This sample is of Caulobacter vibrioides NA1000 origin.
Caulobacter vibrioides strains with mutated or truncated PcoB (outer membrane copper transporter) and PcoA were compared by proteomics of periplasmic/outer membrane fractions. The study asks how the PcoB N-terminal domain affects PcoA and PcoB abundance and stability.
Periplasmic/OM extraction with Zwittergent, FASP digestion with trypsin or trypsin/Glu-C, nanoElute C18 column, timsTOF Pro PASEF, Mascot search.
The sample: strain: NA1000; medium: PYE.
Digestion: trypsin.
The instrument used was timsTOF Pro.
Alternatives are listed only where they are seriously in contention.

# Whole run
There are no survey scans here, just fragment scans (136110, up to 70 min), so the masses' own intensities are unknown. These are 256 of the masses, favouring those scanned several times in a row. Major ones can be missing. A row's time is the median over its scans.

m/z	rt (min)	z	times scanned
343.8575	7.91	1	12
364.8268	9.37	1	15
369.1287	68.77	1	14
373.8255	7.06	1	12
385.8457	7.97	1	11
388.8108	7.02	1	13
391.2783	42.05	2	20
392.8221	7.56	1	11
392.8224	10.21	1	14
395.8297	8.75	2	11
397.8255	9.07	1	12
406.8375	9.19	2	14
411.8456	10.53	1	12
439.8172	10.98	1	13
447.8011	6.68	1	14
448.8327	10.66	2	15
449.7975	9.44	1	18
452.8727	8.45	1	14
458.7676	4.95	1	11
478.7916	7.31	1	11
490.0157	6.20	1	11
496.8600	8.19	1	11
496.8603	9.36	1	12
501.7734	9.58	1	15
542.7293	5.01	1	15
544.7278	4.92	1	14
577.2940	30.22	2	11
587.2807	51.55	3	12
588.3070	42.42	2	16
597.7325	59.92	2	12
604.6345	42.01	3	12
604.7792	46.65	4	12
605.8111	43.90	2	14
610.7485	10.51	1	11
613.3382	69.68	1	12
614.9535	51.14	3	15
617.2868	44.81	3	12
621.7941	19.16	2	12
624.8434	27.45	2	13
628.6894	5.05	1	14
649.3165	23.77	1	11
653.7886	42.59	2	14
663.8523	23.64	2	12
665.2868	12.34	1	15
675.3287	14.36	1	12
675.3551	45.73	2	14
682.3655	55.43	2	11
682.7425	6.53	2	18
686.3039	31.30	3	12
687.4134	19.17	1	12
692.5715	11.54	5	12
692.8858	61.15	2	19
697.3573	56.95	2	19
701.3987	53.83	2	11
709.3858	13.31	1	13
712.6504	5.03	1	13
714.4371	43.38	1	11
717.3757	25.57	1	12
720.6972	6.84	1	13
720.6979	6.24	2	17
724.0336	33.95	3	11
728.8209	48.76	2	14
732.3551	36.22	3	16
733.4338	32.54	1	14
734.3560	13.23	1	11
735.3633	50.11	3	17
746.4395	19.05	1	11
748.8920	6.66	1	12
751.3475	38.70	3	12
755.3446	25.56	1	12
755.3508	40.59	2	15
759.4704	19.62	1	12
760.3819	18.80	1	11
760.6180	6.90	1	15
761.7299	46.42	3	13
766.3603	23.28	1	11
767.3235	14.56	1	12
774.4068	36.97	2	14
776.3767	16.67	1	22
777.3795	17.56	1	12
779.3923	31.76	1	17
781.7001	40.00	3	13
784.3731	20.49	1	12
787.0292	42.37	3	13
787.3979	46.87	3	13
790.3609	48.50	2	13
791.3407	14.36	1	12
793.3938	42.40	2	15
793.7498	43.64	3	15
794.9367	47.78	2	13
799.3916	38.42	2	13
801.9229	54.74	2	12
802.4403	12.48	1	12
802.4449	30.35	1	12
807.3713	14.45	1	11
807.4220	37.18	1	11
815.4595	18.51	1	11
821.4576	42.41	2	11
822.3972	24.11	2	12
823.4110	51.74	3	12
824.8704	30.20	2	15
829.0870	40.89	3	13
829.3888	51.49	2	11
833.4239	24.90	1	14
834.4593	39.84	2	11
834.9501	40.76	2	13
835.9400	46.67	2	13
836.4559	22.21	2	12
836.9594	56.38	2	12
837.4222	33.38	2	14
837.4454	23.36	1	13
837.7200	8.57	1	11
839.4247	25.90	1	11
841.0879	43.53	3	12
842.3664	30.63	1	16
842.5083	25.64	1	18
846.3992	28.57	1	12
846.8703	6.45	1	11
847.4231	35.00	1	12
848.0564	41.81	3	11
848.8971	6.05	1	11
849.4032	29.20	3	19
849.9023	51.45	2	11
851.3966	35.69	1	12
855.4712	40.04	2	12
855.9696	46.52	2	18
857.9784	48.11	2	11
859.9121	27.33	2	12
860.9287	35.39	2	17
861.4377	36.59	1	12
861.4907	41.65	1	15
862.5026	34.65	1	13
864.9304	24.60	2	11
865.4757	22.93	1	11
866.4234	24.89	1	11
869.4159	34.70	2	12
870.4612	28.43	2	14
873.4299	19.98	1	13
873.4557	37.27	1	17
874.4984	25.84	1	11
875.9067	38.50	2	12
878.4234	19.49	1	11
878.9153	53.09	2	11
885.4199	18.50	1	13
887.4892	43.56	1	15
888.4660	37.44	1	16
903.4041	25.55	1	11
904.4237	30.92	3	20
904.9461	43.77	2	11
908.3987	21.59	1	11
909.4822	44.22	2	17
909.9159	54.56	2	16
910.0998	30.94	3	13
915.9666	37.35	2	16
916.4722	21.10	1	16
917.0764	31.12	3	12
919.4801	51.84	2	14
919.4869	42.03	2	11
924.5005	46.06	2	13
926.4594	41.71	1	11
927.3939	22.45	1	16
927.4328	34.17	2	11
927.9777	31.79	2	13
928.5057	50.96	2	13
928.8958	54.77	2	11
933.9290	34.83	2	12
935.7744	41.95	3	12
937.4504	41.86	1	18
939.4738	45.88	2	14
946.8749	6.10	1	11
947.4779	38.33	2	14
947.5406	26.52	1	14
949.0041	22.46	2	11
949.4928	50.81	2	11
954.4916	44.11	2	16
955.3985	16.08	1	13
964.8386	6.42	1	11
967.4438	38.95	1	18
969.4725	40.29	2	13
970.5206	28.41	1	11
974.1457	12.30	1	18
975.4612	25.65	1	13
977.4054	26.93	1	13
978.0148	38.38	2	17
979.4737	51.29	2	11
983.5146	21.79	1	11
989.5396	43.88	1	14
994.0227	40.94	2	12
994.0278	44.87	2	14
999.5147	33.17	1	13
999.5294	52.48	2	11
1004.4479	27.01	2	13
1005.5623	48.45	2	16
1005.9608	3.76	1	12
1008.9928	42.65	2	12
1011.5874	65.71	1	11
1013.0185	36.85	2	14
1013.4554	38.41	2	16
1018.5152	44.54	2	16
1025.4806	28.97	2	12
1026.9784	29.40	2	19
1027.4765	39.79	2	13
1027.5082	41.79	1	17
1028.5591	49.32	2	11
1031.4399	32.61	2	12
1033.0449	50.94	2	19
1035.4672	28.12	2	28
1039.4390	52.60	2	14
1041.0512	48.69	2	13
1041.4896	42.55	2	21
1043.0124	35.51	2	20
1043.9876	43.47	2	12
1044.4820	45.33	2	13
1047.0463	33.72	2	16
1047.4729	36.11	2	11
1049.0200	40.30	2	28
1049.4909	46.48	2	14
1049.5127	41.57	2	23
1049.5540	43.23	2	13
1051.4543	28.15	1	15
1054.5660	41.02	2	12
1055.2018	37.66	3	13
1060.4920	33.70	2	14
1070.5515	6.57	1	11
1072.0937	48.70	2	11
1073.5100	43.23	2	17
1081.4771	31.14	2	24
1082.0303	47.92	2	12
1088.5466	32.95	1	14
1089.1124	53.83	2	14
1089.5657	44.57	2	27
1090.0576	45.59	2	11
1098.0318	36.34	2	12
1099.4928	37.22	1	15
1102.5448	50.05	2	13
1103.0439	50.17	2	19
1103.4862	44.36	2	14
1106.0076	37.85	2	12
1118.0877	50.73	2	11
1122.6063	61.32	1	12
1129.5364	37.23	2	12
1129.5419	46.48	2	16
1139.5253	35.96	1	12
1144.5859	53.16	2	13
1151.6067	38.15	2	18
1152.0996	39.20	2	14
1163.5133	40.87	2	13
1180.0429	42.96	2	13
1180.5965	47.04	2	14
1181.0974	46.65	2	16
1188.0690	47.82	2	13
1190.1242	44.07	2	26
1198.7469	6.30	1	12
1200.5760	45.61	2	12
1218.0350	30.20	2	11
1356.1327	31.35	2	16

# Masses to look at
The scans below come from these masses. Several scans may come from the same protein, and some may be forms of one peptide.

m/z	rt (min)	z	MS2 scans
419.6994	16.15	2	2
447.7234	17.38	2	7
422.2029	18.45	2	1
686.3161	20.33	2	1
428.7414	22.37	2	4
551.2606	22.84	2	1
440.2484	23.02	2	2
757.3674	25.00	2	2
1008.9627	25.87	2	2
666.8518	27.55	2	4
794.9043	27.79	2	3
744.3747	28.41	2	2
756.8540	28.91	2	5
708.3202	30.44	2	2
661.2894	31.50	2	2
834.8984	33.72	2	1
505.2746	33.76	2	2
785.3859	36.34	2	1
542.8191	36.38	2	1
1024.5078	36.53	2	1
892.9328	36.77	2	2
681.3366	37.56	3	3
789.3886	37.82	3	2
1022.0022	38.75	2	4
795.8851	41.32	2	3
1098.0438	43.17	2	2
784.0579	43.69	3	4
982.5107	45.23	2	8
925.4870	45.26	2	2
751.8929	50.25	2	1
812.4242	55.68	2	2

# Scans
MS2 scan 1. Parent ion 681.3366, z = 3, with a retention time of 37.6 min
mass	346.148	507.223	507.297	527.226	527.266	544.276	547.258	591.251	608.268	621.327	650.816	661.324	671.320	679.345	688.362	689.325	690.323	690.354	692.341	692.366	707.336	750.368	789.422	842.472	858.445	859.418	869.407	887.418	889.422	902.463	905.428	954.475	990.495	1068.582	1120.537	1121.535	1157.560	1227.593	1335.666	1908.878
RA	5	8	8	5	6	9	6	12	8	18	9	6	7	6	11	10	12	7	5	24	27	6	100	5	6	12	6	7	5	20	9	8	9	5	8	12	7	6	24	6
Explained peaks:
| m/z | ion |
|---|---|
| 507.297 | y4 |
| 621.327 | y5 +N |
| 692.366 | y6 +A |
| 789.422 | y7 +P |
| 990.495 | y9 +SN |
| 1335.666 | y12 +PTF |
| 544.276 | b6 |
| 707.336 | b7 +Y |
| 905.428 | b9 +PT |
| 1120.537 | y10-NH3 |
| 689.325 | b7-H2O |
| 887.418 | b9-H2O |
| 1121.535 | b11-H2O |
Suggested sequence: VTGTNAYPTFSNPANFNVK (prob. 90%)
From: TonB-dependent receptor (CCNA_03248, A0A0H3CB68)

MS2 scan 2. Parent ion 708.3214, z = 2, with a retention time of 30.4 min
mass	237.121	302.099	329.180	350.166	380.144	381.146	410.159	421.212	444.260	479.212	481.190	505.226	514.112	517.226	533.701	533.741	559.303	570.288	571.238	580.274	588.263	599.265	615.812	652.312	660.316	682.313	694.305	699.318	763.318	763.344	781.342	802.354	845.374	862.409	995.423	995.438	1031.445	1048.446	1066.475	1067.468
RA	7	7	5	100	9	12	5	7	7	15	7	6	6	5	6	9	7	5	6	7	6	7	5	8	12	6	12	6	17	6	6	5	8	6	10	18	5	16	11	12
Explained peaks:
| m/z | ion |
|---|---|
| 350.166 | y3 +PYA |
| 421.212 | y4 +A |
| 380.144 | b3 +TYD |
| 479.212 | b4 +V |
| 694.305 | b6 +TN |
| 781.342 | b7 +S |
| 995.438 | b9 +VD |
| 1066.475 | b10 +A |
| 763.318 | b7-H2O |
| 862.409 | b8-H2O |
| 1048.446 | b10-H2O |
| 237.121 | a2 |
| 699.318 | p-H2O(2+) |
Suggested sequence: TYDVTNSVDAPYA (prob. 99%)
From: TonB-dependent receptor (CCNA_03248, A0A0H3CB68)

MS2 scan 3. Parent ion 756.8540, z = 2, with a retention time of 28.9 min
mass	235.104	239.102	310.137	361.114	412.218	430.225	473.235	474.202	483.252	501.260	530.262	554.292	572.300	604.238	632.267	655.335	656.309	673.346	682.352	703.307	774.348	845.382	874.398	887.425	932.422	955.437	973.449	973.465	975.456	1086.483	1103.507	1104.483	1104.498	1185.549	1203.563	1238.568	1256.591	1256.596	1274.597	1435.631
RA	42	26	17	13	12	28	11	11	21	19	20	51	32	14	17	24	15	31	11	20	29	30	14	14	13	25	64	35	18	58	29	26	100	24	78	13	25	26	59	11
Explained peaks:
| m/z | ion |
|---|---|
| 239.102 | y2 +YG |
| 310.137 | y3 +A |
| 430.225 | b5 |
| 501.260 | b6 +A |
| 572.300 | b7 +A |
| 673.346 | b8 +T |
| 973.465 | b11 +QDG |
| 1104.498 | b12 +M |
| 1203.563 | b13 +V |
| 1274.597 | b14 +A |
| 412.218 | b5-H2O |
| 483.252 | b6-H2O |
| 554.292 | b7-H2O |
| 655.335 | b8-H2O |
| 955.437 | b11-H2O |
| 1086.483 | b12-H2O |
| 1185.549 | b13-H2O |
| 1256.596 | b14-H2O |
| 235.104 | internal AY |
Suggested sequence: TATGVAATQDGMVAYG (prob. 99%)
From: TonB-dependent receptor (CCNA_03248, A0A0H3CB68)

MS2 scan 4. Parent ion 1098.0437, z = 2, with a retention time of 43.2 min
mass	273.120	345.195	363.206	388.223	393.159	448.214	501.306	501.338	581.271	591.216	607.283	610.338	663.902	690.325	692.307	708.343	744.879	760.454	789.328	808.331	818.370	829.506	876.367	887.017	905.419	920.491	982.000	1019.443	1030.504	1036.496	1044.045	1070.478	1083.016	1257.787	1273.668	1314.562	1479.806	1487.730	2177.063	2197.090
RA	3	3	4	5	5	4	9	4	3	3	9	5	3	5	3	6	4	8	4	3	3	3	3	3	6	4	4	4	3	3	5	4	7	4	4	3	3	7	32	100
Explained peaks:
| m/z | ion |
|---|---|
| 388.223 | y3 +NVR |
| 501.306 | y4 +I |
| 1273.668 | y12 |
| 1487.730 | y14 +DV |
| 393.159 | b3 +FMN |
| 607.283 | b5 +TL |
| 708.343 | b6 +T |
| 1036.496 | b9 +DVN |
| 690.325 | b6-H2O |
| 905.419 | b8-NH3 |
| 1019.443 | b9-NH3 |
Suggested sequence: FMNTLTDVNGDGQTSLINVR (prob. 80%)
From: TonB-dependent receptor (CCNA_03248, A0A0H3CB68), if the peptide is right

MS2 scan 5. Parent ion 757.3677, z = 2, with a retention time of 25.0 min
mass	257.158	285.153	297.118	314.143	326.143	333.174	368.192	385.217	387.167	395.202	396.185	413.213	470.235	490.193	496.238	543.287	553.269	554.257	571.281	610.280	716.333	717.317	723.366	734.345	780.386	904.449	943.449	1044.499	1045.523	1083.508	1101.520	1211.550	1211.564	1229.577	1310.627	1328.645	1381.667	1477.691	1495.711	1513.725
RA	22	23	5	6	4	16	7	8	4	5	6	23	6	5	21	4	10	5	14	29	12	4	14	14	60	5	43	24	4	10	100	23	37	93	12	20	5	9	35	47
Explained peaks:
| m/z | ion |
|---|---|
| 333.174 | y3 +GEK |
| 496.238 | y4 +Y |
| 610.280 | y5 +N |
| 723.366 | y6 +L |
| 780.386 | y7 +G |
| 943.449 | y8 +Y |
| 1044.499 | y9 +T |
| 1101.520 | y10 +G |
| 1229.577 | y11 +Q |
| 1328.645 | y12 +V |
| 285.153 | b4 |
| 413.213 | b5 +Q |
| 470.235 | b6 +G |
| 571.281 | b7 +T |
| 734.345 | b8 +Y |
| 904.449 | b10 +GL |
| 1083.508 | y10-H2O |
| 1211.564 | y11-H2O |
| 1310.627 | y12-H2O |
| 1381.667 | y13-H2O |
| 395.202 | b5-H2O |
| 396.185 | b5-NH3 |
| 553.269 | b7-H2O |
| 554.257 | b7-NH3 |
| 716.333 | b8-H2O |
| 717.317 | b8-NH3 |
| 257.158 | a4 |
| 385.217 | a5 |
| 543.287 | a7 |
| 1513.725 | p |
Suggested sequence: GGAVQGTYGLNYGEK (prob. 99%)
From: TonB-dependent receptor (CCNA_03248, A0A0H3CB68)

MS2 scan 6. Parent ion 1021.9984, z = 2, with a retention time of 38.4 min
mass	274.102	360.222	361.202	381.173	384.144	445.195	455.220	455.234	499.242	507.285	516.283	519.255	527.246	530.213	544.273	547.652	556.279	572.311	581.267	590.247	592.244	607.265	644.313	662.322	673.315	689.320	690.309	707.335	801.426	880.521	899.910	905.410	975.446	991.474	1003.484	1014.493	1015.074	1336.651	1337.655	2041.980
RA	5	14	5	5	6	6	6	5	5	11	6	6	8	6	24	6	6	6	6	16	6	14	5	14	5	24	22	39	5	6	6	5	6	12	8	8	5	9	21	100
Explained peaks:
| m/z | ion |
|---|---|
| 360.222 | y3 +NVK |
| 507.285 | y4 +F |
| 991.474 | y9 |
| 1336.651 | y12 +PTF |
| 544.273 | b6 |
| 707.335 | b7 +Y |
| 455.220 | b5-H2O |
| 527.246 | b6-NH3 |
| 689.320 | b7-H2O |
| 690.309 | b7-NH3 |
Suggested sequence: VTGTNAYPTFSNPAN(deam)FNVK (prob. 40%) or VTGTNAYPTFSN(deam)PANFNVK (prob. 25%)
From: TonB-dependent receptor (CCNA_03248, A0A0H3CB68), if the peptide is right

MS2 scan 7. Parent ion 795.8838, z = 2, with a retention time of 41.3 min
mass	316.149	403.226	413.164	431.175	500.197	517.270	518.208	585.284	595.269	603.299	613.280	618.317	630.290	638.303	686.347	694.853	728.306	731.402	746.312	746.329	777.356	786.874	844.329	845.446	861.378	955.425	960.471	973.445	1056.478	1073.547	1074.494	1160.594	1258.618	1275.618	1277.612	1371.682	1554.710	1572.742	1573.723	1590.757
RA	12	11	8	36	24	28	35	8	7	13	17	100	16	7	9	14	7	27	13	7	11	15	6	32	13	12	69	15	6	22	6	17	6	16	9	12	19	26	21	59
Explained peaks:
| m/z | ion |
|---|---|
| 403.226 | y3 +DLR |
| 517.270 | y4 +N |
| 618.317 | y5 +T |
| 731.402 | y6 +I |
| 845.446 | y7 +N |
| 960.471 | y8 +D |
| 1073.547 | y9 +L |
| 1160.594 | y10 +S |
| 1275.618 | y11 +D |
| 638.303 | y11(2+) |
| 694.853 | y12(2+) +I |
| 316.149 | b3 +SDI |
| 431.175 | b4 +D |
| 518.208 | b5 +S |
| 746.312 | b7 +LD |
| 973.445 | b9 +NI |
| 1074.494 | b10 +T |
| 1371.682 | y12-NH3 |
| 686.347 | y12-NH3(2+) |
| 413.164 | b4-H2O |
| 500.197 | b5-H2O |
| 613.280 | b6-H2O |
| 728.306 | b7-H2O |
| 955.425 | b9-H2O |
| 1056.478 | b10-H2O |
| 786.874 | p-H2O(2+) |
| 1590.757 | p |
Suggested sequence: SDIDSLDNITNDLR (prob. 99%)
From: TonB-dependent receptor (CCNA_03248, A0A0H3CB68)

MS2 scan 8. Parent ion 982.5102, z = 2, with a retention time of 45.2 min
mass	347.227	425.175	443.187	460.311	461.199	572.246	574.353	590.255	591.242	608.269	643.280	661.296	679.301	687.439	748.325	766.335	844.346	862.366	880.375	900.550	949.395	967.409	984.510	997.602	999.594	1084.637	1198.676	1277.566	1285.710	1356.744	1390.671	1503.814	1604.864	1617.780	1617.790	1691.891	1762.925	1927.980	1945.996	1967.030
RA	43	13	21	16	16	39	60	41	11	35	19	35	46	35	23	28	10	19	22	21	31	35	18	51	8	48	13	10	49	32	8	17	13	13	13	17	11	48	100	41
Explained peaks:
| m/z | ion |
|---|---|
| 347.227 | y3 +ISK |
| 460.311 | y4 +L |
| 574.353 | y5 +N |
| 687.439 | y6 +I |
| 900.550 | y9 +GGV |
| 997.602 | y10 +P |
| 1084.637 | y11 +S |
| 1198.676 | y12 +N |
| 1285.710 | y13 +S |
| 1356.744 | y14 +A |
| 1503.814 | y15 +F |
| 1604.864 | y16 +T |
| 1691.891 | y17 +S |
| 1762.925 | y18 +A |
| 461.199 | b6 |
| 608.269 | b7 +F |
| 679.301 | b8 +A |
| 766.335 | b9 +S |
| 880.375 | b10 +N |
| 967.409 | b11 +S |
| 1277.566 | b15 |
| 1390.671 | b16 +I |
| 1617.790 | b18 +NL |
| 443.187 | b6-H2O |
| 590.255 | b7-H2O |
| 661.296 | b8-H2O |
| 748.325 | b9-H2O |
| 862.366 | b10-H2O |
| 949.395 | b11-H2O |
Suggested sequence: GGSASTFASNSPGGVINLISK (prob. 50%) or GGSASTFASNSPGGVINLLSK (prob. 50%)
From: TonB-dependent receptor (CCNA_03248, A0A0H3CB68)

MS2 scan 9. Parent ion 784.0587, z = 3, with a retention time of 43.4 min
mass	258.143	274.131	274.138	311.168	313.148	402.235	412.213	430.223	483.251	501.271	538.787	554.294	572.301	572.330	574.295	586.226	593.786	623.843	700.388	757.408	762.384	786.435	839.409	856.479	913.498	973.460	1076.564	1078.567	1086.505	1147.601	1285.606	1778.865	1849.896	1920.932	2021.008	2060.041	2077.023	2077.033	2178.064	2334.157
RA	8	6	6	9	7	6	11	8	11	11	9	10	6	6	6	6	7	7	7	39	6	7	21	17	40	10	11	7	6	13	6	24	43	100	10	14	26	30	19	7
Compared with scan 3, the neutral mass is about 837.46 Da heavier. Recurring here: that scan's b5, b6, b7 and b11. Shifted by that mass: that scan's y2 to 1076.564 (y10 here), y3 to 1147.601 (y11 here).
Explained peaks:
| m/z | ion |
|---|---|
| 572.330 | y4 |
| 700.388 | y6 +GA |
| 757.408 | y7 +G |
| 856.479 | y8 +V |
| 913.498 | y9 +G |
| 1076.564 | y10 +Y |
| 538.787 | y10(2+) |
| 1147.601 | y11 +A |
| 574.295 | y11(2+) |
| 623.843 | y12(2+) +V |
| 839.409 | y16(2+) |
| 1849.896 | y18 +AT |
| 1920.932 | y19 +A |
| 2077.033 | y21 +GV |
| 2178.064 | y22 +T |
| 274.138 | b3 +TAT |
| 430.223 | b5 +GV |
| 501.271 | b6 +A |
| 572.301 | b7 +A |
| 973.460 | b11 |
| 1778.865 | b20 |
| 313.148 | b4-H2O |
| 412.213 | b5-H2O |
| 483.251 | b6-H2O |
| 554.294 | b7-H2O |
| 1086.505 | b12-H2O |
| 2021.008 | b22-H2O |
| 402.235 | a5 |
| 258.143 | internal TGV |
Suggested sequence: TATGVAATQDGMVAYGVGGALFHR (prob. 99%)
From: TonB-dependent receptor (CCNA_03248, A0A0H3CB68)

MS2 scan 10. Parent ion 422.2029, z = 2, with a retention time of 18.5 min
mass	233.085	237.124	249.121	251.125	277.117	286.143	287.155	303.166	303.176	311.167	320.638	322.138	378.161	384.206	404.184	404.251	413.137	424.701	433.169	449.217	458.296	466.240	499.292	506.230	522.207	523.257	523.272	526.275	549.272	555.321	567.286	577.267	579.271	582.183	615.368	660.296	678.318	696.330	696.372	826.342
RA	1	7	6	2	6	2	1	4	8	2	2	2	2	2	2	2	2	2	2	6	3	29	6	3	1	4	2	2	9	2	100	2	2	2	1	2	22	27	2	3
Explained peaks:
| m/z | ion |
|---|---|
| 303.176 | y3 +GAR |
| 466.240 | y4 +Y |
| 567.286 | y5 +T |
| 696.330 | y6 +E |
| 277.117 | b2 +FE |
| 378.161 | b3 +T |
| 449.217 | y4-NH3 |
| 549.272 | y5-H2O |
| 678.318 | y6-H2O |
| 249.121 | a2 |
| 322.138 | internal TYG |
Suggested sequence: FETYGAR (prob. 95%)
From: TonB-dependent receptor (CCNA_03248, A0A0H3CB68)

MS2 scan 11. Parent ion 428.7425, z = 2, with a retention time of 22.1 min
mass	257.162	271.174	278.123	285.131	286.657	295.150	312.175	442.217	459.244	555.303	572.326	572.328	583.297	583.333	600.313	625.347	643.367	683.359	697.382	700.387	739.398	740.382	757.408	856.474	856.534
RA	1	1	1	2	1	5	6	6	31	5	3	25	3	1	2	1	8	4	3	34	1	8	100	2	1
Relative to scan 9, the neutral mass is about 1493.68 Da lighter. Shared peaks include that scan's y4, y6 and y7.
Explained peaks:
| m/z | ion |
|---|---|
| 312.175 | y2 +HR |
| 459.244 | y3 +F |
| 572.328 | y4 +L |
| 643.367 | y5 +A |
| 700.387 | y6 +G |
| 757.408 | y7 +G |
| 295.150 | y2-NH3 |
| 442.217 | y3-NH3 |
| 555.303 | y4-NH3 |
| 683.359 | y6-NH3 |
| 740.382 | y7-NH3 |
| 856.474 | p |
Suggested sequence: VGGALFHR (prob. 99%)
From: TonB-dependent receptor (CCNA_03248, A0A0H3CB68)

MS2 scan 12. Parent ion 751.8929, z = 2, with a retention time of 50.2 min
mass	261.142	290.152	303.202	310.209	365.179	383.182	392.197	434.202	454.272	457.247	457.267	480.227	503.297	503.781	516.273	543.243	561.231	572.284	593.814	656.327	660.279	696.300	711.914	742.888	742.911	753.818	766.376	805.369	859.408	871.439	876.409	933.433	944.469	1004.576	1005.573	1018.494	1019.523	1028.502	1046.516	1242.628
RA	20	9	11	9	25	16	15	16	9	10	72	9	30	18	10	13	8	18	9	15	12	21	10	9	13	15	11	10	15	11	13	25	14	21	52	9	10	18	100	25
Explained peaks:
| m/z | ion |
|---|---|
| 261.142 | y2 +LE |
| 457.267 | y4 +PV |
| 871.439 | y8 |
| 876.409 | b7 |
| 933.433 | b8 +G |
| 1046.516 | b9 +L |
| 1242.628 | b11 +PV |
| 1028.502 | b9-H2O |
| 742.888 | p-H2O(2+) |
Suggested sequence: YVQLQEDGLPVLE (prob. 75%)
From: TonB-dependent receptor (CCNA_03248, A0A0H3CB68), if the peptide is right

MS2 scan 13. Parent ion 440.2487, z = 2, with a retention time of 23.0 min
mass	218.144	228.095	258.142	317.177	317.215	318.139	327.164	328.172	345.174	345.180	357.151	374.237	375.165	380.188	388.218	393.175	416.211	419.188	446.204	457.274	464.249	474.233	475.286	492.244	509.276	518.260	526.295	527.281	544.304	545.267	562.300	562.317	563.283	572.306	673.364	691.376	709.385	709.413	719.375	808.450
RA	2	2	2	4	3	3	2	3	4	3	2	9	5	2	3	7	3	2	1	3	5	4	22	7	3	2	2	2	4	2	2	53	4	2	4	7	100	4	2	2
Explained peaks:
| m/z | ion |
|---|---|
| 317.215 | y3 +VAK |
| 374.237 | y4 +G |
| 475.286 | y5 +T |
| 562.317 | y6 +S |
| 709.385 | y7 +F |
| 808.450 | y8 +V |
| 563.283 | b6 |
| 457.274 | y5-H2O |
| 544.304 | y6-H2O |
| 691.376 | y7-H2O |
| 545.267 | b6-H2O |
| 258.142 | internal TGV |
| 345.174 | internal STGV |
| 393.175 | internal FSTG |
Suggested sequence: AVFSTGVAK (prob. 99%)
From: TonB-dependent receptor (CCNA_03248, A0A0H3CB68)

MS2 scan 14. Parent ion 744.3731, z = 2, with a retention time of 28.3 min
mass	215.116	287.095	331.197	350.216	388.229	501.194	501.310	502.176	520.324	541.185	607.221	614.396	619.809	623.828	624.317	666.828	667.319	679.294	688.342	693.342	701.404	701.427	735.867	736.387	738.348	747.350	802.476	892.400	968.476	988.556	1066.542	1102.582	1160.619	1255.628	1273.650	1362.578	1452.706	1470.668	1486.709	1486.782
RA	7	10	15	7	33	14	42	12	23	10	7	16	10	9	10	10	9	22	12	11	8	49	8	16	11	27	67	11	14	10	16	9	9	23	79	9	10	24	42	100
Explained peaks:
| m/z | ion |
|---|---|
| 388.229 | y3 +NVR |
| 501.310 | y4 +I |
| 614.396 | y5 +L |
| 701.427 | y6 +S |
| 802.476 | y7 +T |
| 1102.582 | y10 +DGQ |
| 1273.650 | y12 +NG |
| 501.194 | b5 |
| 1255.628 | y12-H2O |
| 541.185 | b6-NH3 |
| 735.867 | p-NH3(2+) |
Suggested sequence: DVNGDGQTSLINVR (prob. 99%)
From: TonB-dependent receptor (CCNA_03248, A0A0H3CB68)

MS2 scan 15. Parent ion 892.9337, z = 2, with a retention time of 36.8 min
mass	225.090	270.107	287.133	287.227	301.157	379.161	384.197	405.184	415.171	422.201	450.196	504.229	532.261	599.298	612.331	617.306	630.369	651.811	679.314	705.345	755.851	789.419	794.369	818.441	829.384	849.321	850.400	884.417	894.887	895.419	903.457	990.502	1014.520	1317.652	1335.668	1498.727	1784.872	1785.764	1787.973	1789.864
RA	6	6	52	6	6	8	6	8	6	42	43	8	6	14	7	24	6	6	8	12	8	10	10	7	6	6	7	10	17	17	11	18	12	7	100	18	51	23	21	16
Against scan 1, the neutral mass is about 257.14 Da lighter. Shared peaks include that scan's y7, y9 and y12. Shifted by that mass: scan 1's b6 to 287.133 (b3 here), b7 to 450.196 (b4 here).
Explained peaks:
| m/z | ion |
|---|---|
| 789.419 | y7 |
| 903.457 | y8 +N |
| 990.502 | y9 +S |
| 1335.668 | y12 +PTF |
| 1498.727 | y13 +Y |
| 287.133 | b3 +TNA |
| 450.196 | b4 +Y |
| 1317.652 | y12-H2O |
| 270.107 | b3-NH3 |
| 422.201 | a4 |
| 884.417 | p-NH3(2+) |
Suggested sequence: TNAYPTFSNPANFNVK (prob. 90%)
From: TonB-dependent receptor (CCNA_03248, A0A0H3CB68)

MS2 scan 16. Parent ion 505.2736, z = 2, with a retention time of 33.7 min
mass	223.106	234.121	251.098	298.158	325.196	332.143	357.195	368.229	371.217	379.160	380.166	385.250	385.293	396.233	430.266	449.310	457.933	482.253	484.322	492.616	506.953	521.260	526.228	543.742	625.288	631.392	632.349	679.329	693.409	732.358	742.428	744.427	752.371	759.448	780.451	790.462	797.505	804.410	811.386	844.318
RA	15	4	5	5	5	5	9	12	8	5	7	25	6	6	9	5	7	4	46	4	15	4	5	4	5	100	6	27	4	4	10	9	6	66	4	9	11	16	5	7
Explained peaks:
| m/z | ion |
|---|---|
| 385.250 | y3 +PIR |
| 484.322 | y4 +V |
| 631.392 | y5 +F |
| 759.448 | y6 +Q |
| 251.098 | b2 +SY |
| 379.160 | b3 +Q |
| 526.228 | b4 +F |
| 625.288 | b5 +V |
| 368.229 | y3-NH3 |
| 742.428 | y6-NH3 |
| 223.106 | a2 |
Suggested sequence: SYQFVPIR (prob. 95%)
From: TonB-dependent receptor (CCNA_03248, A0A0H3CB68)

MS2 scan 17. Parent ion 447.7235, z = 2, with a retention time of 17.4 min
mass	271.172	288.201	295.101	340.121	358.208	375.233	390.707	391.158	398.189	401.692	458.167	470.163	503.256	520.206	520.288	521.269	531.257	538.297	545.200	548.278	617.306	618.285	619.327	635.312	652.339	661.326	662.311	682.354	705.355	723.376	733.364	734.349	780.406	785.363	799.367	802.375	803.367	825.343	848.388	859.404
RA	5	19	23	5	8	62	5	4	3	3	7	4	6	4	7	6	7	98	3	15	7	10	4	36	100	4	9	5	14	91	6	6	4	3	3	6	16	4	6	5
Explained peaks:
| m/z | ion |
|---|---|
| 288.201 | y2 +IR |
| 375.233 | y3 +S |
| 538.297 | y4 +Y |
| 652.339 | y5 +N |
| 723.376 | y6 +A |
| 271.172 | y2-NH3 |
| 358.208 | y3-NH3 |
| 520.288 | y4-H2O |
| 521.269 | y4-NH3 |
| 635.312 | y5-NH3 |
| 340.121 | b4-NH3 |
Suggested sequence: GNANYSIR (prob. 99%)
From: TonB-dependent receptor (CCNA_03248, A0A0H3CB68)

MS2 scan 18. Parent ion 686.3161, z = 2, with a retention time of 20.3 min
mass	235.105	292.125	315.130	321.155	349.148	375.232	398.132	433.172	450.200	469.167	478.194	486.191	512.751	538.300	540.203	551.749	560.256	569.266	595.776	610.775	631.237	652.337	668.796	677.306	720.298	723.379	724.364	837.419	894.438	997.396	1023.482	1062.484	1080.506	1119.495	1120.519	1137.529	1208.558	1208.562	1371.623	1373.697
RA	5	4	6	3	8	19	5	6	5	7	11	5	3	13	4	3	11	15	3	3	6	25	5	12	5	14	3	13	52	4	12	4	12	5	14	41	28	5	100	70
Compared with scan 17, this peptide measures about 477.19 Da heavier. Recurring here: that scan's y3, y4, y5 and y6.
Explained peaks:
| m/z | ion |
|---|---|
| 375.232 | y3 +SIR |
| 538.300 | y4 +Y |
| 652.337 | y5 +N |
| 723.379 | y6 +A |
| 837.419 | y7 +N |
| 894.438 | y8 +G |
| 1023.482 | y9 +E |
| 1080.506 | y10 +G |
| 1137.529 | y11 +G |
| 569.266 | y11(2+) |
| 1208.562 | y12 +A |
| 235.105 | b2 +YA |
| 292.125 | b3 +G |
| 349.148 | b4 +G |
| 478.194 | b5 +E |
| 720.298 | b8 +GNA |
| 997.396 | b10 +NY |
| 1062.484 | y10-H2O |
| 1120.519 | y11-NH3 |
| 560.256 | y11-H2O(2+) |
| 595.776 | y12-H2O(2+) |
| 631.237 | b7-H2O |
| 321.155 | a4 |
| 450.200 | a5 |
| 677.306 | p-H2O(2+) |
| 1371.623 | p |
| 315.130 | internal AGGE |
Suggested sequence: YAGGEGNANYSIR (prob. 99%)
From: TonB-dependent receptor (CCNA_03248, A0A0H3CB68)

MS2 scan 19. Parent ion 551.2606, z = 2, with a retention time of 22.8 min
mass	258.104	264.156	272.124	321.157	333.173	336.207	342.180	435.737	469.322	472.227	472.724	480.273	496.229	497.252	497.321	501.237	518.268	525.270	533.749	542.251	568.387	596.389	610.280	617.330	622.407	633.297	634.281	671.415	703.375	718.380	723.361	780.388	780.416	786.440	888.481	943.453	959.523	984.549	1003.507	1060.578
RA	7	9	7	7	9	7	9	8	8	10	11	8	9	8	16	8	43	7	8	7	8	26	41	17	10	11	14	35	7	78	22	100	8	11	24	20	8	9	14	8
Compared with scan 5, the neutral mass is about 412.21 Da lighter. Recurring here: that scan's y3, y4, y5, y6, y7 and y8.
Explained peaks:
| m/z | ion |
|---|---|
| 333.173 | y3 +GEK |
| 496.229 | y4 +Y |
| 610.280 | y5 +N |
| 723.361 | y6 +L |
| 780.388 | y7 +G |
| 943.453 | y8 +Y |
| 472.227 | y8(2+) |
| 542.251 | p-H2O(2+) |
| 472.724 | y8(2+) M+1 |
Suggested sequence: GTYGLNYGEK (prob. 99%)
From: TonB-dependent receptor (CCNA_03248, A0A0H3CB68)

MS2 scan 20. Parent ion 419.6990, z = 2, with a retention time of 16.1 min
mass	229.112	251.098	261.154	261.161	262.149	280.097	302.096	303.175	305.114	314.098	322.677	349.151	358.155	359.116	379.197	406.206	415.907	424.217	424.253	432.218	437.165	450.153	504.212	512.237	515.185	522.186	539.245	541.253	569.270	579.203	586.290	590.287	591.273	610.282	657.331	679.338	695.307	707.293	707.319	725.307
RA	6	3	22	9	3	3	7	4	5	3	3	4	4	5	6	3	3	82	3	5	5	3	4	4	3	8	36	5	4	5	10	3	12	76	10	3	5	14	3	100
Explained peaks:
| m/z | ion |
|---|---|
| 261.154 | y3 +GGK |
| 424.217 | y4 +Y |
| 539.245 | y5 +D |
| 610.282 | y6 +A |
| 725.307 | y7 +D |
| 406.206 | y4-H2O |
| 707.293 | y7-H2O |
| 302.096 | internal DAD |
Suggested sequence: LDADYGGK (prob. 99%)
From: TonB-dependent receptor (CCNA_03248, A0A0H3CB68)

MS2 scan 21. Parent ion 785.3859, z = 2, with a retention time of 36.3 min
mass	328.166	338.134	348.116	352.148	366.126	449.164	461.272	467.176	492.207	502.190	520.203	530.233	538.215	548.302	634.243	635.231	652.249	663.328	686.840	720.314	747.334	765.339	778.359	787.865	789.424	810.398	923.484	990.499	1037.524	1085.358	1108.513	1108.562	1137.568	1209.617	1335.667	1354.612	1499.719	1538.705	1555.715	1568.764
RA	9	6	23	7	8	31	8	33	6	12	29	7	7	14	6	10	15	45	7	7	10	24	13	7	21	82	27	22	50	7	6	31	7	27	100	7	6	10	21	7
Compared with scan 15, this peptide measures about 215.10 Da lighter. Shared peaks include that scan's y7, y9 and y12.
Explained peaks:
| m/z | ion |
|---|---|
| 789.424 | y7 |
| 990.499 | y9 +SN |
| 1137.568 | y10 +F |
| 1335.667 | y12 +PT |
Suggested sequence: AYPTFSNPANFNVK (prob. 85%)
From: TonB-dependent receptor (CCNA_03248, A0A0H3CB68)

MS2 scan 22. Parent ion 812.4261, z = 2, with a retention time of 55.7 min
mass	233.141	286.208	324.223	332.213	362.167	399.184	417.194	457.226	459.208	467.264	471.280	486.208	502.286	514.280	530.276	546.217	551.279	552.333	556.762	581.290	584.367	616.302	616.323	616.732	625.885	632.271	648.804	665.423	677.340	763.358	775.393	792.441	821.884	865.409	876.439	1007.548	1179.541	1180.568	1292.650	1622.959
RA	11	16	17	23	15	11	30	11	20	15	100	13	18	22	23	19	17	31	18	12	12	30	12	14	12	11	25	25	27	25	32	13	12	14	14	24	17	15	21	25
Explained peaks:
| m/z | ion |
|---|---|
| 332.213 | y3 +VTL |
| 1007.548 | y9 |
| 417.194 | b4 |
| 530.276 | b5 +L |
| 1179.541 | b11 |
| 1292.650 | b12 +I |
| 399.184 | b4-H2O |
| 502.286 | a5 |
Suggested sequence: TDSLLSPYTSNIVTL (prob. 85%)
From: TonB-dependent receptor (CCNA_03248, A0A0H3CB68)

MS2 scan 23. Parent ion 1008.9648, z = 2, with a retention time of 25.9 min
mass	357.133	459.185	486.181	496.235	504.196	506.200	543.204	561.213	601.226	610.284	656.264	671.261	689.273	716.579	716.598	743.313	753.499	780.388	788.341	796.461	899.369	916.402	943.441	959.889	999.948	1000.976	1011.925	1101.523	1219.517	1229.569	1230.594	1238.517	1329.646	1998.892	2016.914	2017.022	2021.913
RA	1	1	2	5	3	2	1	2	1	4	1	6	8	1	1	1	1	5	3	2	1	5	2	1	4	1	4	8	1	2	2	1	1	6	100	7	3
Against scan 5, the neutral mass is about 503.19 Da heavier. Recurring here: that scan's y4, y5, y7, y8, y10 and y11. Moved by the same mass: that scan's b4 to 788.341 (b9 here), b5 to 916.402 (b10 here).
Explained peaks:
| m/z | ion |
|---|---|
| 496.235 | y4 |
| 610.284 | y5 +N |
| 780.388 | y7 +GL |
| 943.441 | y8 +Y |
| 1101.523 | y10 +GT |
| 1229.569 | y11 +Q |
| 504.196 | b5 |
| 561.213 | b6 +G |
| 689.273 | b8 +GA |
| 788.341 | b9 +V |
| 916.402 | b10 +Q |
| 486.181 | b5-H2O |
| 543.204 | b6-H2O |
| 671.261 | b8-H2O |
| 899.369 | b10-NH3 |
| 1219.517 | b13-H2O |
| 999.948 | p-H2O(2+) |
| 2016.914 | p |
Suggested sequence: TGDTEGGAVQGTYGLNYGEK (prob. 90%)
From: TonB-dependent receptor (CCNA_03248, A0A0H3CB68)

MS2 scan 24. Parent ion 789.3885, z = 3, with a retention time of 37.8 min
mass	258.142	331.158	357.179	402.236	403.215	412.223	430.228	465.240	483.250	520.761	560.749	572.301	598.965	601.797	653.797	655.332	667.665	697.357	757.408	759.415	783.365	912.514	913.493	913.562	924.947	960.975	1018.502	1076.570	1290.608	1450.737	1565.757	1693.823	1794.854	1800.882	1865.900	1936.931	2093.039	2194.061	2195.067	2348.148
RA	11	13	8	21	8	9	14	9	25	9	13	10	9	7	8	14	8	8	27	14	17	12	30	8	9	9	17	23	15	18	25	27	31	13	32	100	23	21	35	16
Relative to scan 9, the neutral mass is about 15.99 Da heavier. Recurring here: that scan's b5, b7, y7, y9 and y10. Shifted by that mass: that scan's b20 to 1794.854, y18 to 1865.900, y19 to 1936.931, y21 to 2093.039, y22 to 2194.061.
Explained peaks:
| m/z | ion |
|---|---|
| 757.408 | y7 |
| 913.493 | y9 +GV |
| 1076.570 | y10 +Y |
| 697.357 | y13(2+) +M(ox)VA |
| 1450.737 | y14 +G |
| 1565.757 | y15 +D |
| 783.365 | y15(2+) |
| 1693.823 | y16 +Q |
| 1865.900 | y18 +AT |
| 1936.931 | y19 +A |
| 1018.502 | y20(2+) +V |
| 2093.039 | y21 +G |
| 2194.061 | y22 +T |
| 331.158 | b4 |
| 430.228 | b5 +V |
| 572.301 | b7 +AA |
| 1290.608 | b14 |
| 1794.854 | b20 |
| 924.947 | y18-NH3(2+) |
| 412.223 | b5-H2O |
| 483.250 | b6-H2O |
| 655.332 | b8-H2O |
| 402.236 | a5 |
| 2195.067 | y22 M+1 |
Suggested sequence: TATGVAATQDGM(ox)VAYGVGGALFHR (prob. 99%)
From: TonB-dependent receptor (CCNA_03248, A0A0H3CB68)

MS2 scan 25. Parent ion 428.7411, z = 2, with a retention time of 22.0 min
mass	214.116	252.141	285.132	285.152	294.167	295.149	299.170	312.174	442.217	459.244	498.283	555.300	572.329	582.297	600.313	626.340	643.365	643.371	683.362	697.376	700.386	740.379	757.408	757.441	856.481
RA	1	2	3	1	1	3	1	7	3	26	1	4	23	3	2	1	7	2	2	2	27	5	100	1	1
Same precursor as scan 11 and at about the same time. Recurring here: that scan's y2, y3, y4, y5, y6 and y7.
Explained peaks:
| m/z | ion |
|---|---|
| 312.174 | y2 +HR |
| 459.244 | y3 +F |
| 572.329 | y4 +L |
| 643.365 | y5 +A |
| 700.386 | y6 +G |
| 757.408 | y7 +G |
| 214.116 | b3 +VGG |
| 285.152 | b4 +A |
| 294.167 | y2-H2O |
| 295.149 | y2-NH3 |
| 442.217 | y3-NH3 |
| 555.300 | y4-NH3 |
| 626.340 | y5-NH3 |
| 683.362 | y6-NH3 |
| 740.379 | y7-NH3 |
| 856.481 | p |
| 285.132 | internal FH |
| 299.170 | internal GGAL |
Suggested sequence: VGGALFHR (prob. 99%)
From: TonB-dependent receptor (CCNA_03248, A0A0H3CB68)

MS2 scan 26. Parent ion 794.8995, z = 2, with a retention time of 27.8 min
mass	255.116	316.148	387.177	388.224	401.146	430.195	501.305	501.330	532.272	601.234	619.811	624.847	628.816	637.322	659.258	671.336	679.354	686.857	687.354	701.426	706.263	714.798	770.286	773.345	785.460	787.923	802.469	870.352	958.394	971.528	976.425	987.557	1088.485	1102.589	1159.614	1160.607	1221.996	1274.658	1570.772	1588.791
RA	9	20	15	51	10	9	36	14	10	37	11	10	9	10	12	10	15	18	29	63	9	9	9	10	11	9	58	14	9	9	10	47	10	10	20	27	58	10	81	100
Relative to scan 14, this peptide measures about 101.05 Da heavier. Recurring here: that scan's y3, y4, y6, y7 and y10.
Explained peaks:
| m/z | ion |
|---|---|
| 388.224 | y3 +NVR |
| 501.305 | y4 +I |
| 701.426 | y6 +SL |
| 802.469 | y7 +T |
| 987.557 | y9 +GQ |
| 1102.589 | y10 +D |
| 1159.614 | y11 +G |
| 637.322 | y12(2+) +N |
| 686.857 | y13(2+) +V |
| 316.148 | b3 +TDV |
| 430.195 | b4 +N |
| 659.258 | b7 +GDG |
| 1088.485 | b11 |
| 785.460 | y7-NH3 |
| 628.816 | y12-NH3(2+) |
| 770.286 | b8-NH3 |
| 870.352 | b9-H2O |
| 687.354 | y13(2+) M+1 |
Suggested sequence: TDVNGDGQTSLINVR (prob. 99%)
From: TonB-dependent receptor (CCNA_03248, A0A0H3CB68)

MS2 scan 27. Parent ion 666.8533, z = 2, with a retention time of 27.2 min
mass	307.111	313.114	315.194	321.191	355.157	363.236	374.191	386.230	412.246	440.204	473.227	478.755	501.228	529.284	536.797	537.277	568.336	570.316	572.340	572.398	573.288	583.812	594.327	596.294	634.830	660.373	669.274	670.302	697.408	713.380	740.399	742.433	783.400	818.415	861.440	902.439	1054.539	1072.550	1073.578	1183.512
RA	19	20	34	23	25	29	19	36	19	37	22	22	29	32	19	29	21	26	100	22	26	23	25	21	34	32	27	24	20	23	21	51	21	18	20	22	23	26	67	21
Explained peaks:
| m/z | ion |
|---|---|
| 572.340 | b6 |
| 742.433 | b8 +GL |
| 1072.550 | b11 +DSQ |
| 1054.539 | b11-H2O |
Suggested sequence: SKVASVGLDSQIE (prob. 40%)
From: TonB-dependent receptor (CCNA_03248, A0A0H3CB68), if the peptide is right

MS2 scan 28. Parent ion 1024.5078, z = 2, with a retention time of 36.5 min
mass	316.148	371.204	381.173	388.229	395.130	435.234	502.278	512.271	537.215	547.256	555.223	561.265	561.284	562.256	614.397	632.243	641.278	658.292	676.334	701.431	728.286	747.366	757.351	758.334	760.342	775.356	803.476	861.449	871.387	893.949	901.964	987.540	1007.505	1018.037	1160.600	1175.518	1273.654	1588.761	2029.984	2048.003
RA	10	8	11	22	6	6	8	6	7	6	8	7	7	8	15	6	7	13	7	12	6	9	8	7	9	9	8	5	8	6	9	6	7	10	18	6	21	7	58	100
Relative to scan 26, the neutral mass is about 459.22 Da heavier. Recurring here: that scan's y3, y6 and y9. Moved by the same mass: that scan's b3 to 775.356 (b7 here).
Explained peaks:
| m/z | ion |
|---|---|
| 388.229 | y3 +NVR |
| 614.397 | y5 +LI |
| 701.431 | y6 +S |
| 987.540 | y9 +GQT |
| 1273.654 | y12 +NGD |
| 1588.761 | y15 +TDV |
| 901.964 | y17(2+) +TL |
| 561.265 | b5 |
| 775.356 | b7 +DV |
| 371.204 | y3-NH3 |
| 658.292 | b6-H2O |
| 757.351 | b7-H2O |
| 758.334 | b7-NH3 |
| 871.387 | b8-H2O |
| 747.366 | a7 |
| 2048.003 | p |
| 316.148 | internal TDV |
Suggested sequence: MNTLTDVNGDGQTSLINVR (prob. 90%)
From: TonB-dependent receptor (CCNA_03248, A0A0H3CB68)

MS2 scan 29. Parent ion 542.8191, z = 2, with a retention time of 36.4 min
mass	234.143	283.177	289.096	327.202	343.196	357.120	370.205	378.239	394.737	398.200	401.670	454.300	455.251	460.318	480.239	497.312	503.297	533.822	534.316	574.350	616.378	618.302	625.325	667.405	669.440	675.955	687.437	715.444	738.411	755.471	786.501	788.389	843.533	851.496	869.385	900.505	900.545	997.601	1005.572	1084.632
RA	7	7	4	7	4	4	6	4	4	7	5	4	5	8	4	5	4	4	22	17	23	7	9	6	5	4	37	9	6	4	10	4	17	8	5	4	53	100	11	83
Explained peaks:
| m/z | ion |
|---|---|
| 234.143 | y2 +SK |
| 460.318 | y4 +LI |
| 574.350 | y5 +N |
| 687.437 | y6 +I |
| 786.501 | y7 +V |
| 843.533 | y8 +G |
| 900.545 | y9 +G |
| 997.601 | y10 +P |
| 398.200 | b5 |
| 625.325 | b7 +IN |
| 738.411 | b8 +L |
| 851.496 | b9 +I |
| 370.205 | a5 |
| 533.822 | p-H2O(2+) |
| 534.316 | p-NH3(2+) |
| 1084.632 | p |
| 327.202 | internal VIN |
| 454.300 | internal INLI |
Suggested sequence: SPGGVINLISK (prob. 50%) or SPGGVINLLSK (prob. 50%)
From: TonB-dependent receptor (CCNA_03248, A0A0H3CB68)

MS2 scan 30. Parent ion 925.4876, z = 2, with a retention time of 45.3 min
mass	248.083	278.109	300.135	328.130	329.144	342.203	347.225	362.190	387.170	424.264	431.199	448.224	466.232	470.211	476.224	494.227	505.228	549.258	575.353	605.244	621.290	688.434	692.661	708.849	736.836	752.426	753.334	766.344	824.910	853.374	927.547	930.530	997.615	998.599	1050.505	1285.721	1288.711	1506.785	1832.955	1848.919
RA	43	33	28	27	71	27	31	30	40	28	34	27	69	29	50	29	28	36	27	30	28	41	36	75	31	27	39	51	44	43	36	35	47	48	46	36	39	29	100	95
Explained peaks:
| m/z | ion |
|---|---|
| 347.225 | y3 +ISK |
| 997.615 | y10 |
| 1285.721 | y13 +SNS |
| 752.426 | y15(2+) +FA |
| 494.227 | b5 |
| 766.344 | b8 +ASN |
| 853.374 | b9 +S |
| 329.144 | b4-H2O |
| 476.224 | b5-H2O |
| 466.232 | a5 |
Suggested sequence: SASTFASNSPGGVINLISK (prob. 40%) or SASTFASNSPGGVINLLSK (prob. 40%)
From: TonB-dependent receptor (CCNA_03248, A0A0H3CB68)

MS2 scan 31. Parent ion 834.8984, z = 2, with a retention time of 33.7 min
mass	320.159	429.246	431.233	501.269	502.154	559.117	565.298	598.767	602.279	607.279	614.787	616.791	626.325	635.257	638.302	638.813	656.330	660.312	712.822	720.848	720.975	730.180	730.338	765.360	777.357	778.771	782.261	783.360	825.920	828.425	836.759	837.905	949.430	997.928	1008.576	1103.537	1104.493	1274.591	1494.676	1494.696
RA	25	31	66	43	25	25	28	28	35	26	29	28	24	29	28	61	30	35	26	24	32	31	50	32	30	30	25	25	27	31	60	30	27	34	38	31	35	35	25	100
Relative to scan 3, the neutral mass is about 156.09 Da heavier. Recurring here: that scan's b6, b12 and b14.
Explained peaks:
| m/z | ion |
|---|---|
| 565.298 | y6 |
| 501.269 | b6 |
| 1104.493 | b12 |
| 1274.591 | b14 +VA |
| 1494.696 | b16 +YG |
Suggested sequence: TATGVAATQDGMVAYGVG (prob. 60%)
From: TonB-dependent receptor (CCNA_03248, A0A0H3CB68), if the peptide is right

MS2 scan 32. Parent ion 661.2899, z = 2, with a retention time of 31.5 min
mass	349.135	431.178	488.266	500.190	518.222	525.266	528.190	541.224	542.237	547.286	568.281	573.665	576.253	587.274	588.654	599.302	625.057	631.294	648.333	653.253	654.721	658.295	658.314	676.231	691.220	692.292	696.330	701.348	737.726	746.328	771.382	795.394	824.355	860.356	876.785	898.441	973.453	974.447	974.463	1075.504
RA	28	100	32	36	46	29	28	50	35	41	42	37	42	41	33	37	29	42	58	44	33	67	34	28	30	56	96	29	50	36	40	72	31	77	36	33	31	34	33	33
Against scan 7, this peptide measures about 269.19 Da lighter. Recurring here: that scan's b4, b7 and b9. Moved by the same mass: scan 7's y5 to 349.135 (y3 here), y7 to 576.253 (y5 here).
Explained peaks:
| m/z | ion |
|---|---|
| 349.135 | y3 +TND |
| 576.253 | y5 +NI |
| 431.178 | b4 |
| 631.294 | b6 +SL |
| 746.328 | b7 +D |
| 860.356 | b8 +N |
| 973.453 | b9 +I |
| 500.190 | b5-H2O |
| 974.463 | b9 M+1 |
Suggested sequence: SDIDSLDNITND (prob. 70%)
From: TonB-dependent receptor (CCNA_03248, A0A0H3CB68), if the peptide is right

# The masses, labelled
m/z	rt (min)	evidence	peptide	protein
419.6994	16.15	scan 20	LDADYGGK	TonB-dependent receptor (A0A0H3CB68)
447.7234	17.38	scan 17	GNANYSIR	TonB-dependent receptor (A0A0H3CB68)
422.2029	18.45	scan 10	FETYGAR	TonB-dependent receptor (A0A0H3CB68)
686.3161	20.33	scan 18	YAGGEGNANYSIR	TonB-dependent receptor (A0A0H3CB68)
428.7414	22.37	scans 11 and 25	VGGALFHR	TonB-dependent receptor (A0A0H3CB68)
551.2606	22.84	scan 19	GTYGLNYGEK	TonB-dependent receptor (A0A0H3CB68)
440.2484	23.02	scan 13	AVFSTGVAK	TonB-dependent receptor (A0A0H3CB68)
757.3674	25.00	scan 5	GGAVQGTYGLNYGEK	TonB-dependent receptor (A0A0H3CB68)
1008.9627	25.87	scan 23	TGDTEGGAVQGTYGLNYGEK	TonB-dependent receptor (A0A0H3CB68)
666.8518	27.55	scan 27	SKVASVGLDSQIE (only a guess)	TonB-dependent receptor (A0A0H3CB68), if the peptide is right
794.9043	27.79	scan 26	TDVNGDGQTSLINVR	TonB-dependent receptor (A0A0H3CB68)
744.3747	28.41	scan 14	DVNGDGQTSLINVR	TonB-dependent receptor (A0A0H3CB68)
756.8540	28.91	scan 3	TATGVAATQDGMVAYG	TonB-dependent receptor (A0A0H3CB68)
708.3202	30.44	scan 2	TYDVTNSVDAPYA	TonB-dependent receptor (A0A0H3CB68)
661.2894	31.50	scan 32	SDIDSLDNITND (uncertain)	TonB-dependent receptor (A0A0H3CB68), if the peptide is right
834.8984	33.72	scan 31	TATGVAATQDGMVAYGVG (uncertain)	TonB-dependent receptor (A0A0H3CB68), if the peptide is right
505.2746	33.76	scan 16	SYQFVPIR	TonB-dependent receptor (A0A0H3CB68)
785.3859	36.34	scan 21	AYPTFSNPANFNVK	TonB-dependent receptor (A0A0H3CB68)
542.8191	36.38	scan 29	SPGGVINLISK (I or L uncertain)	TonB-dependent receptor (A0A0H3CB68)
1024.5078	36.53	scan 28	MNTLTDVNGDGQTSLINVR	TonB-dependent receptor (A0A0H3CB68)
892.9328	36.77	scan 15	TNAYPTFSNPANFNVK	TonB-dependent receptor (A0A0H3CB68)
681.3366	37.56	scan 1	VTGTNAYPTFSNPANFNVK	TonB-dependent receptor (A0A0H3CB68)
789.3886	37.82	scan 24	TATGVAATQDGM(ox)VAYGVGGALFHR	TonB-dependent receptor (A0A0H3CB68)
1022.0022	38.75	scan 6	VTGTNAYPTFSNPAN(deam)FNVK (only a guess)	TonB-dependent receptor (A0A0H3CB68), if the peptide is right
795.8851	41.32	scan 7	SDIDSLDNITNDLR	TonB-dependent receptor (A0A0H3CB68)
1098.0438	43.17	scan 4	FMNTLTDVNGDGQTSLINVR (uncertain)	TonB-dependent receptor (A0A0H3CB68), if the peptide is right
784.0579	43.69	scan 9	TATGVAATQDGMVAYGVGGALFHR	TonB-dependent receptor (A0A0H3CB68)
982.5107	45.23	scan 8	GGSASTFASNSPGGVINLISK (I or L uncertain)	TonB-dependent receptor (A0A0H3CB68)
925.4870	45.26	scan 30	SASTFASNSPGGVINLISK (I or L uncertain)	TonB-dependent receptor (A0A0H3CB68)
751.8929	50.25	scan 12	YVQLQEDGLPVLE (uncertain)	TonB-dependent receptor (A0A0H3CB68), if the peptide is right
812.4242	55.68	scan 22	TDSLLSPYTSNIVTL	TonB-dependent receptor (A0A0H3CB68)

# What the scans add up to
- Scans 1, 2, 3, 5, 7, 8, 9, 10, 11, 13, 14, 15, 16, 17, 18, 19, 20, 21, 22, 23, 24, 25, 26, 28, 29 and 30: 24 peptides of TonB-dependent receptor (CCNA_03248, A0A0H3CB68). These scans cover residues 47-55, 74-80, 96-108, 158-198, 200-207, 265-306, 411-424 and 456-511 of its 837 residues. Scans 4, 6, 12, 27, 31 and 32 may belong here too.